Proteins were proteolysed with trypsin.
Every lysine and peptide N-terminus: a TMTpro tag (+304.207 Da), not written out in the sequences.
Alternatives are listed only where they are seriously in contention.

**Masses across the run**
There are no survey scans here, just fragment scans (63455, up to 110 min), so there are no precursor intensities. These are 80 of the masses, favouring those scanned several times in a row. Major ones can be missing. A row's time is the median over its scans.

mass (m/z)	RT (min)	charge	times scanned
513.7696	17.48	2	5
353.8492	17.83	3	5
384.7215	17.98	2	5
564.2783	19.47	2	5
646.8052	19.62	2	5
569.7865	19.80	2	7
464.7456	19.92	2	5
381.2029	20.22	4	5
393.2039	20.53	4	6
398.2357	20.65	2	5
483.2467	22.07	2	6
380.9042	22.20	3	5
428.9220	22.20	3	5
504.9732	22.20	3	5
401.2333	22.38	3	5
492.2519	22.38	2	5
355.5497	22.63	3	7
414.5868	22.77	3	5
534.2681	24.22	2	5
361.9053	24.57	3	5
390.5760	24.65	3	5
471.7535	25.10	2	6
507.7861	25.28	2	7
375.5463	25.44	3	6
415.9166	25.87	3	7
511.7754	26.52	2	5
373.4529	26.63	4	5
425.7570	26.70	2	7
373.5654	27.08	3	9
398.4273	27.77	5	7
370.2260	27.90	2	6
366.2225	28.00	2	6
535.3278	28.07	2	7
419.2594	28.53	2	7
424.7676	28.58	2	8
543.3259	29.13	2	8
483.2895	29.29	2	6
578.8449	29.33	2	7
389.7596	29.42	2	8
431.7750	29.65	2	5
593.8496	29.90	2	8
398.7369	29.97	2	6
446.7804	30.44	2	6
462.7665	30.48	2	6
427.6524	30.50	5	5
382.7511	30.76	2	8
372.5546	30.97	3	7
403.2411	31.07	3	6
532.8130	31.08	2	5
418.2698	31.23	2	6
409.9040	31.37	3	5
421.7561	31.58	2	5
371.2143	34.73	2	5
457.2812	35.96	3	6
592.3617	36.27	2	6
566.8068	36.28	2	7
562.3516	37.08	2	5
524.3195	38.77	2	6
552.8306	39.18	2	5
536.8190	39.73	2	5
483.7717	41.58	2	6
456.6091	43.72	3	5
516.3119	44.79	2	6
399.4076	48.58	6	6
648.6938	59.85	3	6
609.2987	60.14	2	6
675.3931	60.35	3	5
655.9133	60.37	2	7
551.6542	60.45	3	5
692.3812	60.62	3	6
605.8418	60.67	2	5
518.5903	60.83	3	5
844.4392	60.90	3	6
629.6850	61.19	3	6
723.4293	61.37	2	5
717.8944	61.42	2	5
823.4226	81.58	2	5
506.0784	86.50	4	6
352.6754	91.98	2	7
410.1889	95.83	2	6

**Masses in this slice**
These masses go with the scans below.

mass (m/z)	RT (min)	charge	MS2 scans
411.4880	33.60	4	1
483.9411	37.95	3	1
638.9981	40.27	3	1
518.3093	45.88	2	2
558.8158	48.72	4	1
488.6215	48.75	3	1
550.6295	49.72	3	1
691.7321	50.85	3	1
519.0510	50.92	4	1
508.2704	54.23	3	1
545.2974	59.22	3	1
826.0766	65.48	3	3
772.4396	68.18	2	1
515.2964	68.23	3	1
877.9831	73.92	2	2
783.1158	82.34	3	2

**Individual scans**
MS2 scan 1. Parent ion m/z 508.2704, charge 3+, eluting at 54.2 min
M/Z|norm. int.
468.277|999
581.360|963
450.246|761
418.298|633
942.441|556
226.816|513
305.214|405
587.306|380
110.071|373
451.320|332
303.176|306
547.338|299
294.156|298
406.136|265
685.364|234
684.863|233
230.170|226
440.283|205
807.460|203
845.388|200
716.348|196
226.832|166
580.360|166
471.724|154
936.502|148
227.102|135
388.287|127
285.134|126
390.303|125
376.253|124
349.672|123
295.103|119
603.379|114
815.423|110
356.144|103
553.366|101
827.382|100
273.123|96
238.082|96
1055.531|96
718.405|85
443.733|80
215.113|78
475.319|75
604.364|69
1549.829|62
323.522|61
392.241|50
Candidate sequences:
1. YLPEEHFAGR [firm]
Labelled peaks: 468.28 [b(1)], 581.36 [b(2)], 450.25 [y(4)], 942.44 [y(8)], 305.21 [cleaved tag], 587.31 [y(5)], 110.07 [immonium H], 303.18 [y(3)], 294.16 [y(5)^2+], 440.28 [a(1)], 807.46 [b(4)], 845.39 [y(7)], 716.35 [y(6)], 471.72 [y(8)^2+], 936.50 [b(5)], 227.10 [internal PE], 285.13 [internal HF], 349.67 [y(6)-H2O^2+], 356.14 [internal PEE], 553.37 [a(2)], 827.38 [y(7)-H2O], 1055.53 [y(9)], 215.11 [y(2)-NH3]

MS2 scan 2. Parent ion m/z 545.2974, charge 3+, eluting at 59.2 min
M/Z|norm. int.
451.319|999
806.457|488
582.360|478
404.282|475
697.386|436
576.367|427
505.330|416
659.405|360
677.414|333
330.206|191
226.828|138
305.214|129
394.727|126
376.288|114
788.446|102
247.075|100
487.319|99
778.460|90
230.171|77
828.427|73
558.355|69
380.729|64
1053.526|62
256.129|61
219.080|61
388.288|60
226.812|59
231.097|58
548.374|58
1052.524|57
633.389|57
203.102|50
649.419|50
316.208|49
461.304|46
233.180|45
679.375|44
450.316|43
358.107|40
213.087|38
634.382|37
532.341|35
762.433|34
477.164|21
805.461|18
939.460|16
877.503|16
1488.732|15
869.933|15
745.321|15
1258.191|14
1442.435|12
Candidate sequences:
1. VTATEMDMK [firm]
Labelled peaks: 451.32 [y(1)], 806.46 [b(5)], 582.36 [y(2)], 404.28 [b(1)], 697.39 [y(3)], 576.37 [b(3)], 505.33 [b(2)], 659.41 [b(4)-H2O], 677.41 [b(4)], 305.21 [cleaved tag], 376.29 [a(1)], 788.45 [b(5)-H2O], 247.08 [internal MD], 487.32 [b(2)-H2O], 778.46 [a(5)], 828.43 [y(4)], 558.36 [b(3)-H2O], 1053.53 [b(7) 13C], 219.08 [internal MD-CO], 231.10 [internal TE], 548.37 [a(3)], 1052.52 [b(7)], 203.10 [internal TE-CO], 649.42 [a(4)], 679.38 [y(3)-H2O], 213.09 [internal TE-H2O], 477.16 [internal TEMD], 939.46 [y(5)-H2O]

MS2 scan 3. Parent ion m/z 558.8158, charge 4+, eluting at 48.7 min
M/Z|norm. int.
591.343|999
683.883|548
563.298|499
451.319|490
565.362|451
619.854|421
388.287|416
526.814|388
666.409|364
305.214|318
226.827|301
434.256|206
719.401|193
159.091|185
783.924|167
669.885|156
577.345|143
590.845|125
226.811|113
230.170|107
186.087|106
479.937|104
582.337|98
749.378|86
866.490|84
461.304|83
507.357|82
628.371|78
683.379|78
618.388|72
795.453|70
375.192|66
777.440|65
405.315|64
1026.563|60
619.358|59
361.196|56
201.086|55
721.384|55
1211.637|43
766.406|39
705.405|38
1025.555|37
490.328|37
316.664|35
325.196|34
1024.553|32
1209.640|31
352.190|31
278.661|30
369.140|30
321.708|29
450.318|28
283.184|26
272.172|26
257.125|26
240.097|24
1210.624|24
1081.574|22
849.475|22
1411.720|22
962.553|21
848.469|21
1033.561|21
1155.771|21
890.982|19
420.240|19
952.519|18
Candidate sequences:
1. EEWKGQAETNK [firm]
Labelled peaks: 591.34 [b(4)^2+], 683.88 [b(6)^2+], 563.30 [b(2)], 451.32 [y(1)], 565.36 [y(2)], 619.85 [b(5)^2+], 666.41 [y(3)], 305.21 [cleaved tag], 434.26 [b(1)], 719.40 [b(7)^2+], 159.09 [immonium W], 783.92 [b(8)^2+], 186.09 [internal GQ], 582.34 [b(4)-H2O^2+], 749.38 [b(3)], 866.49 [y(5)], 618.39 [internal KGQ], 795.45 [y(4)], 777.44 [y(4)-H2O], 201.09 [internal AE], 721.38 [a(3)], 490.33 [internal KG], 325.20 [y(3)-NH3^2+], 283.18 [y(2)^2+], 257.13 [internal GQA], 1033.56 [y(7)-H2O]

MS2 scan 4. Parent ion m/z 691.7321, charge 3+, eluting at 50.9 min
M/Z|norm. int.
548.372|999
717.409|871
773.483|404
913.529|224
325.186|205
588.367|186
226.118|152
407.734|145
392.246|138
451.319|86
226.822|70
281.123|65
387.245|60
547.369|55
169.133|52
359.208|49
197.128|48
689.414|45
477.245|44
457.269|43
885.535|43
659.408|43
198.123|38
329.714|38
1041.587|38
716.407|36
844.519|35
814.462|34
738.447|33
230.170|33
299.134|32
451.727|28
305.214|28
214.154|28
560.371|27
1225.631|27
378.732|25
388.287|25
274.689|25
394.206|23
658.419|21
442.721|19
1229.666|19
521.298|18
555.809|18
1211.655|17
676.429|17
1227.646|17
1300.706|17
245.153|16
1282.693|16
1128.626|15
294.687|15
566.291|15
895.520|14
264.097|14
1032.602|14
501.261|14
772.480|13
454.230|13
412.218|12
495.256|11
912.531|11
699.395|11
Candidate sequences:
1. SPVEPVQSTAPQPK [firm]
Labelled peaks: 548.37 [y(2)], 717.41 [b(4)], 773.48 [y(4)], 913.53 [b(6)], 325.19 [internal PVQ], 588.37 [b(3)], 226.12 [internal PQ], 392.25 [b(1)], 451.32 [y(1)], 387.25 [y(4)^2+], 169.13 [internal PV-CO], 197.13 [internal PV], 689.41 [a(4)], 885.54 [a(6)], 659.41 [y(3)-NH3], 198.12 [internal PQ-CO], 1041.59 [b(7)], 844.52 [y(5)], 814.46 [b(5)], 305.21 [cleaved tag], 560.37 [a(3)], 378.73 [y(4)-NH3^2+], 274.69 [y(2)^2+], 394.21 [internal APQP], 658.42 [y(3)-H2O], 1229.67 [b(9)], 1211.66 [b(9)-H2O], 676.43 [y(3)], 1300.71 [b(10)], 1282.69 [b(10)-H2O], 1128.63 [b(8)], 895.52 [b(6)-H2O], 1032.60 [y(7)], 454.23 [internal EPVQ], 412.22 [internal PVQS], 699.40 [b(4)-H2O]

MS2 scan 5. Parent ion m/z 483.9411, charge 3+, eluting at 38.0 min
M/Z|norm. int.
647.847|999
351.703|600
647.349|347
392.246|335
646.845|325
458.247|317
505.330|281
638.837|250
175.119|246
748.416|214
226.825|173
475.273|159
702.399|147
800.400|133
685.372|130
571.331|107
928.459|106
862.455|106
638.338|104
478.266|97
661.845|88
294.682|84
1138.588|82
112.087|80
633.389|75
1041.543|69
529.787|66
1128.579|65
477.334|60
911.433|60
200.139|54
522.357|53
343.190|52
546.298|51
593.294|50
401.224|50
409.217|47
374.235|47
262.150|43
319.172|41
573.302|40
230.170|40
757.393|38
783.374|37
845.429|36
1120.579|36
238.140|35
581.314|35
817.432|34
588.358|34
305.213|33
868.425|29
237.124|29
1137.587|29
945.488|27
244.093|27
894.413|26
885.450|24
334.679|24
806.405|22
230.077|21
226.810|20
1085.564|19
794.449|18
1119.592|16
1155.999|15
Candidate sequences:
1. SLQDNLGSRR [firm]
Labelled peaks: 351.70 [y(6)^2+], 392.25 [b(1)], 458.25 [y(4)-NH3], 505.33 [b(2)], 175.12 [y(1)], 748.42 [b(4)], 475.27 [y(4)], 702.40 [y(6)], 800.40 [y(7)-NH3], 685.37 [y(6)-NH3], 571.33 [y(5)-NH3], 928.46 [y(8)-NH3], 862.46 [b(5)], 478.27 [prec-NH3^3+], 294.68 [y(5)^2+], 112.09 [immonium R-NH3], 633.39 [b(3)], 1041.54 [y(9)-NH3], 529.79 [y(9)^2+], 477.33 [a(2)], 343.19 [y(6)-NH3^2+], 401.22 [y(3)-NH3], 409.22 [y(7)^2+], 845.43 [b(5)-NH3], 238.14 [y(4)^2+], 817.43 [y(7)], 588.36 [y(5)], 305.21 [cleaved tag], 945.49 [y(8)], 244.09 [internal QD], 230.08 [internal DN], 1119.59 [b(8)]

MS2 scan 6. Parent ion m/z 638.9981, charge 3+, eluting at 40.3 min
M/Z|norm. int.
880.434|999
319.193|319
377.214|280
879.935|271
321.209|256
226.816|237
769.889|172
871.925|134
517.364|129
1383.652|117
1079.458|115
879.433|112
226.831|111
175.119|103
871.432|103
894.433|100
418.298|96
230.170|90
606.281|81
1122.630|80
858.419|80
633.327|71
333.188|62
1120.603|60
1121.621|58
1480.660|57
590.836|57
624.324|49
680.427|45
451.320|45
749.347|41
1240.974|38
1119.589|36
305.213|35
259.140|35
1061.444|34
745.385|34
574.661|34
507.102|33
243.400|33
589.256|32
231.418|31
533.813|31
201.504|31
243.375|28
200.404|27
Candidate sequences:
1. IVYRTENENDTTR [firm]
Labelled peaks: 377.21 [y(3)], 769.89 [b(10)^2+], 517.36 [b(2)], 1079.46 [y(9)], 175.12 [y(1)], 418.30 [b(1)], 606.28 [y(5)], 633.33 [prec-NH3^3+], 1480.66 [y(12)-NH3], 590.84 [b(7)^2+], 680.43 [b(3)], 749.35 [y(12)^2+], 305.21 [cleaved tag], 259.14 [y(2)-NH3], 1061.44 [y(9)-H2O], 589.26 [y(5)-NH3], 533.81 [b(6)^2+]

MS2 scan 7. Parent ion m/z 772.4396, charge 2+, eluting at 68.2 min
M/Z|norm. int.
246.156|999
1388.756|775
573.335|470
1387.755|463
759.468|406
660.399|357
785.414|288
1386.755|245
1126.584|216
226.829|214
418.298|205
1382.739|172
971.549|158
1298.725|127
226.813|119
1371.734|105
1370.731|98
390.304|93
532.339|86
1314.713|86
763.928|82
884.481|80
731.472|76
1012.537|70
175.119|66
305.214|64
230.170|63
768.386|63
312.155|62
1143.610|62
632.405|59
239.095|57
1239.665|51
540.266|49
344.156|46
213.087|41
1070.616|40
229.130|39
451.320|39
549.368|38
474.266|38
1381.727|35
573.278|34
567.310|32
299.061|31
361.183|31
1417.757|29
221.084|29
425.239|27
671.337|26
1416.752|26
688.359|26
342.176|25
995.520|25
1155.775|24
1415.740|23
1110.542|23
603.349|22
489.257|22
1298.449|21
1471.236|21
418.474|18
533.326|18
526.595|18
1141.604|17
Candidate sequences:
1. LNQVPDVIDAR [firm]
Labelled peaks: 246.16 [y(2)], 573.34 [y(5)], 759.47 [b(4)], 660.40 [b(3)], 785.41 [y(7)], 1126.58 [y(10)], 418.30 [b(1)], 971.55 [b(6)], 1298.73 [b(9)], 390.30 [a(1)], 532.34 [b(2)], 763.93 [prec-NH3^2+], 884.48 [y(8)], 731.47 [a(4)], 1012.54 [y(9)], 175.12 [y(1)], 305.21 [cleaved tag], 768.39 [y(7)-NH3], 312.16 [internal VPD], 632.41 [a(3)], 540.27 [internal PDVID], 344.16 [y(3)-NH3], 213.09 [internal PD], 1070.62 [b(7)], 229.13 [y(2)-NH3], 474.27 [y(4)], 361.18 [y(3)], 425.24 [internal PDVI], 671.34 [y(6)-NH3], 688.36 [y(6)], 342.18 [internal NQV], 995.52 [y(9)-NH3]

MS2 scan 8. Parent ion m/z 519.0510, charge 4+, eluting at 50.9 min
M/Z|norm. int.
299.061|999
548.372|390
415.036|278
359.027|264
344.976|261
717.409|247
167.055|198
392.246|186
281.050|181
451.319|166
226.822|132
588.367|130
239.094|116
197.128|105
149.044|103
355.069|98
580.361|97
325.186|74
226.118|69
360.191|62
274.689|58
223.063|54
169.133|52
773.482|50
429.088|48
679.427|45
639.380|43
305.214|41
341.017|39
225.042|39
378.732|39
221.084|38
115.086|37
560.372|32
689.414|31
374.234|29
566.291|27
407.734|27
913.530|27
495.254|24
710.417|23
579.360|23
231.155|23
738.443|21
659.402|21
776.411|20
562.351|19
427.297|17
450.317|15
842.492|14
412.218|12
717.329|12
Same neutral mass as scan 4, in a different charge state and at about the same time. Shared peaks include scan 4's b(1), b(3), b(4), b(6), y(1), y(2), y(2)^2+ and y(4).
Candidate sequences:
1. SPVEPVQSTAPQPK [firm]
Labelled peaks: 548.37 [y(2)], 717.41 [b(4)], 392.25 [b(1)], 451.32 [y(1)], 588.37 [b(3)], 325.19 [internal PVQ], 274.69 [y(2)^2+], 773.48 [y(4)], 305.21 [cleaved tag], 378.73 [y(4)-NH3^2+], 560.37 [a(3)], 689.41 [a(4)], 913.53 [b(6)], 659.40 [y(3)-NH3], 412.22 [internal PVQS]

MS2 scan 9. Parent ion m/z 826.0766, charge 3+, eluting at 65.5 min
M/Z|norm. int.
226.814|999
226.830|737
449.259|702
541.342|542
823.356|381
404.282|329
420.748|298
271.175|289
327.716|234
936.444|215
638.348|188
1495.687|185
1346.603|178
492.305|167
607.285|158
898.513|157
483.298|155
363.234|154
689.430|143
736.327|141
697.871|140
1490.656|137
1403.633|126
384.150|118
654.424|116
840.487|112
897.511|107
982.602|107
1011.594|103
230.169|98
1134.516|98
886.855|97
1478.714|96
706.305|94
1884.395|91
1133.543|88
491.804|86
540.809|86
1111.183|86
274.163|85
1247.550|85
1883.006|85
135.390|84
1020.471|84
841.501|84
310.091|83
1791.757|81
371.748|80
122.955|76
Candidate sequences:
1. VHLADGLGPDNM(ox)LSEEAMTR [firm]
Labelled peaks: 449.26 [b(6)^2+], 541.34 [b(2)], 823.36 [y(7)], 404.28 [b(1)], 420.75 [b(5)^2+], 271.18 [b(2)^2+], 327.72 [b(3)^2+], 936.44 [y(8)], 607.29 [y(5)], 363.23 [b(4)^2+], 736.33 [y(6)], 384.15 [internal GPDN], 654.42 [b(3)], 840.49 [b(5)], 897.51 [b(6)]

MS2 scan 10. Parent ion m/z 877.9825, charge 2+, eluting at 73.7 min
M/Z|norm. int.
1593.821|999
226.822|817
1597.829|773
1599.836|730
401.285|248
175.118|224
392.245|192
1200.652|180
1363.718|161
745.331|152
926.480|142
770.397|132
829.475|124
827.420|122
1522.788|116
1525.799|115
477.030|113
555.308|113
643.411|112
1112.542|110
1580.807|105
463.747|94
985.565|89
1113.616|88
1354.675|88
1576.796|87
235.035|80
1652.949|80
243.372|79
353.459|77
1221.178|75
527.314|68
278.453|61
Candidate sequences:
1. SYSQGVGELEILR [firm]
Labelled peaks: 401.29 [y(3)], 175.12 [y(1)], 392.25 [b(1)], 1200.65 [y(11)], 1363.72 [y(12)], 926.48 [b(6)], 770.40 [b(4)], 829.48 [y(7)], 827.42 [b(5)], 555.31 [b(2)], 643.41 [y(5)], 1112.54 [b(8)], 985.57 [y(9)], 1113.62 [y(10)], 1354.68 [b(10)], 527.31 [a(2)]

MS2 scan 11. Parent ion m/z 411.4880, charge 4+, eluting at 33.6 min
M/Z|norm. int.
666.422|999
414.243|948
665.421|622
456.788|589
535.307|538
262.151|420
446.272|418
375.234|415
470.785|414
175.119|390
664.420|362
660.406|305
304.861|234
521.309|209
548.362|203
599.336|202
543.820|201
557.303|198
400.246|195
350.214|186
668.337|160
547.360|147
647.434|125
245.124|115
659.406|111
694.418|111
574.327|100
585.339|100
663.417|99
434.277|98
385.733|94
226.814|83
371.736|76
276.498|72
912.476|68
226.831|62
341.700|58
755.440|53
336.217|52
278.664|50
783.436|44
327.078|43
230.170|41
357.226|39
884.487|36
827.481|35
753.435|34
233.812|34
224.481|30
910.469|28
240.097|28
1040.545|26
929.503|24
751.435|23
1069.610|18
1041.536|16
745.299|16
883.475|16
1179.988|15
Candidate sequences:
1. RTHAGIEQAISR [firm]
Labelled peaks: 414.24 [b(5)^2+], 535.31 [b(7)^2+], 262.15 [y(2)], 446.27 [y(4)], 375.23 [y(3)], 470.79 [b(6)^2+], 175.12 [y(1)], 599.34 [b(8)^2+], 557.30 [y(5)-NH3], 350.21 [b(3)^2+], 245.12 [y(2)-NH3], 574.33 [y(5)], 385.73 [b(4)^2+], 276.50 [b(5)^3+], 341.70 [b(3)-NH3^2+], 278.66 [y(5)-H2O^2+], 357.23 [y(3)-H2O], 827.48 [b(5)], 753.44 [b(4)-NH3], 233.81 [b(3)^3+], 1069.61 [b(7)]

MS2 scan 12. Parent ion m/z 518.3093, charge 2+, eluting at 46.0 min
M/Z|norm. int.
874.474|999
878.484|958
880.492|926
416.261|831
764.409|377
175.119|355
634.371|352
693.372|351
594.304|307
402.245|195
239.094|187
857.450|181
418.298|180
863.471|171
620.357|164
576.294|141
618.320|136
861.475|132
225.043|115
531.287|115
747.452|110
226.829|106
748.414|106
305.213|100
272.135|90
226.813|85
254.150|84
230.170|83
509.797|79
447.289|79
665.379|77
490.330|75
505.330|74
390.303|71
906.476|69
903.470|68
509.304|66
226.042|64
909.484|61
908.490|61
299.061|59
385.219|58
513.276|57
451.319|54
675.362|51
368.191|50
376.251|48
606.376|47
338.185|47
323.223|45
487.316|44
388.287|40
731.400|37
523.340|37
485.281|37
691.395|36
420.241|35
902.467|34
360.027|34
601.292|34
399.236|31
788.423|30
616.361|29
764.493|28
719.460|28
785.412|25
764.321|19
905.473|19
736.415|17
Candidate sequences:
1. LSDGALR [speculative]
2. LSN(deam)AGIR [speculative]
Labelled peaks for the leading candidate: 416.26 [y(4)], 175.12 [y(1)], 418.30 [b(1)], 620.36 [b(3)], 618.32 [y(6)], 531.29 [y(5)], 748.41 [b(5)], 305.21 [cleaved tag], 509.80 [prec-NH3^2+], 505.33 [b(2)], 390.30 [a(1)], 509.30 [prec-H2O^2+], 513.28 [y(5)-H2O], 487.32 [b(2)-H2O], 601.29 [y(6)-NH3], 399.24 [y(4)-NH3]

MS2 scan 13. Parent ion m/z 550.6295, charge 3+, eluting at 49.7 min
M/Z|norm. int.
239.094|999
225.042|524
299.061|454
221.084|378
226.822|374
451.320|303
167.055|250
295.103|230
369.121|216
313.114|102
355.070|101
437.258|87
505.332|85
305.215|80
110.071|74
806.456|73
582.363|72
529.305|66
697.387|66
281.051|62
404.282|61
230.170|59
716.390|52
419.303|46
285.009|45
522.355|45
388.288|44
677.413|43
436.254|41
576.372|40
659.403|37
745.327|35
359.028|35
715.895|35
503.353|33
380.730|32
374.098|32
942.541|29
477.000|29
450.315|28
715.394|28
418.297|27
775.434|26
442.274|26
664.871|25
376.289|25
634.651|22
Compared with scan 2, the neutral mass is about 16.00 Da heavier. Shared peaks include that scan's b(1), b(2), b(3), b(4), b(5), y(1), y(2) and y(3).
Candidate sequences:
1. VTATEM(ox)DMK [good]
Labelled peaks: 451.32 [y(1)], 505.33 [b(2)], 305.22 [cleaved tag], 806.46 [b(5)], 582.36 [y(2)], 697.39 [y(3)], 404.28 [b(1)], 677.41 [b(4)], 576.37 [b(3)], 659.40 [b(4)-H2O], 376.29 [a(1)]

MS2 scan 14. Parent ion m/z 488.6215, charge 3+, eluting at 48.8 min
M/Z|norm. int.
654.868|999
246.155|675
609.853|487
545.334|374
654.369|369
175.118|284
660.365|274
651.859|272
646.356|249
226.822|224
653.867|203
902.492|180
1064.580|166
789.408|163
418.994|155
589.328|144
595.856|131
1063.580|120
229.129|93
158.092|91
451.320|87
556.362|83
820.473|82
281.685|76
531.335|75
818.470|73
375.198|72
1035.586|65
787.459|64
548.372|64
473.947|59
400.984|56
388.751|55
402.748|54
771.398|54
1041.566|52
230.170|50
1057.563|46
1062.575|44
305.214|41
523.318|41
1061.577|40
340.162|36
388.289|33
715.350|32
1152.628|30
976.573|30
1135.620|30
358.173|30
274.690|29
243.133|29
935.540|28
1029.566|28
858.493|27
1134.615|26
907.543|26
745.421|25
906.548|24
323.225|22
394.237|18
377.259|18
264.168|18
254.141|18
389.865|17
Candidate sequences:
1. TRLEATLEAR [firm]
Labelled peaks: 246.16 [y(2)], 609.85 [b(8)^2+], 545.33 [b(7)^2+], 175.12 [y(1)], 660.37 [y(6)], 902.49 [y(8)], 789.41 [y(7)], 589.33 [y(5)], 229.13 [y(2)-NH3], 158.09 [y(1)-NH3], 281.69 [b(2)^2+], 375.20 [y(3)], 787.46 [b(4)-NH3], 402.75 [b(4)^2+], 771.40 [y(7)-H2O], 1041.57 [y(9)-NH3], 305.21 [cleaved tag], 976.57 [b(6)], 358.17 [y(3)-NH3], 243.13 [internal LE], 858.49 [b(5)-NH3], 394.24 [b(4)-NH3^2+]

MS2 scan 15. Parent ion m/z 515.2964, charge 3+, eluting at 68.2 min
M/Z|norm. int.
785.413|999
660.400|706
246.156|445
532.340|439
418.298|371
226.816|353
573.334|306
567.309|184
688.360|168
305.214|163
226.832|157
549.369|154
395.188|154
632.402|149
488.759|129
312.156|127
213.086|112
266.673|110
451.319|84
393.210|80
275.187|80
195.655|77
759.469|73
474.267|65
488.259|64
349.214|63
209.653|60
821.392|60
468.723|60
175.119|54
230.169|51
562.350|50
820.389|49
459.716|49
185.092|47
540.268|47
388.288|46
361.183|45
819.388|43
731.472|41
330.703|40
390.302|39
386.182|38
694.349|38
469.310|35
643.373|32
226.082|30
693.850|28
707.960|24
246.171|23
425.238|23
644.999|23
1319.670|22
Same neutral mass as scan 7, in a different charge state and at about the same time. The peaks in common include that scan's b(4), y(1), y(2), y(3), y(4), y(5), y(6) and y(7).
Candidate sequences:
1. LNQVPDVIDAR [firm]
Labelled peaks: 785.41 [y(7)], 660.40 [b(3)], 246.16 [y(2)], 532.34 [b(2)], 418.30 [b(1)], 573.33 [y(5)], 688.36 [y(6)], 305.21 [cleaved tag], 632.40 [a(3)], 312.16 [internal VPD], 213.09 [internal PD], 393.21 [y(7)^2+], 759.47 [b(4)], 474.27 [y(4)], 175.12 [y(1)], 185.09 [internal PD-CO], 540.27 [internal PDVID], 361.18 [y(3)], 731.47 [a(4)], 390.30 [a(1)], 643.37 [b(3)-NH3], 425.24 [internal PDVI]

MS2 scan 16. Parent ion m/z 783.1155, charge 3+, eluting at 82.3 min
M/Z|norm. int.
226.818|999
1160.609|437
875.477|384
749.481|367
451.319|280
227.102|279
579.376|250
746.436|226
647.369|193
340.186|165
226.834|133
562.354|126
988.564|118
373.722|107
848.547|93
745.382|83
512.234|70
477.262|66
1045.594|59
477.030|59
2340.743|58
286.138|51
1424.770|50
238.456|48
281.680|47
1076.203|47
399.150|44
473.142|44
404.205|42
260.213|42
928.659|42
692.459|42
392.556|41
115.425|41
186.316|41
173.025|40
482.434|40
Candidate sequences:
1. GDLGVEIGDPELVGIQK [firm]
Labelled peaks: 1160.61 [b(9)], 875.48 [b(6)], 749.48 [y(4)], 451.32 [y(1)], 227.10 [internal PE], 579.38 [y(2)], 746.44 [b(5)], 647.37 [b(4)], 340.19 [internal PEL], 562.35 [a(3)], 988.56 [b(7)], 848.55 [y(5)], 477.26 [b(2)], 286.14 [internal DLG], 281.68 [y(2)-NH3^2+], 399.15 [internal GDPE], 692.46 [y(3)]

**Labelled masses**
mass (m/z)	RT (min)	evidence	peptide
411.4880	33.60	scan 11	RTHAGIEQAISR
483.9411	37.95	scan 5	SLQDNLGSRR
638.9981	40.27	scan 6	IVYRTENENDTTR
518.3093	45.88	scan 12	LSDGALR (only a guess)
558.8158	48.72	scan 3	EEWKGQAETNK
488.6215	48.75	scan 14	TRLEATLEAR
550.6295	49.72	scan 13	VTATEM(ox)DMK
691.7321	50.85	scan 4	SPVEPVQSTAPQPK
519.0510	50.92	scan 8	SPVEPVQSTAPQPK
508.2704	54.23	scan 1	YLPEEHFAGR
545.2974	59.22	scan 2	VTATEMDMK
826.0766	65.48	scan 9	VHLADGLGPDNM(ox)LSEEAMTR
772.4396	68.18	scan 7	LNQVPDVIDAR
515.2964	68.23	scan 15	LNQVPDVIDAR
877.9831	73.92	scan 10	SYSQGVGELEILR
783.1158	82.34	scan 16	GDLGVEIGDPELVGIQK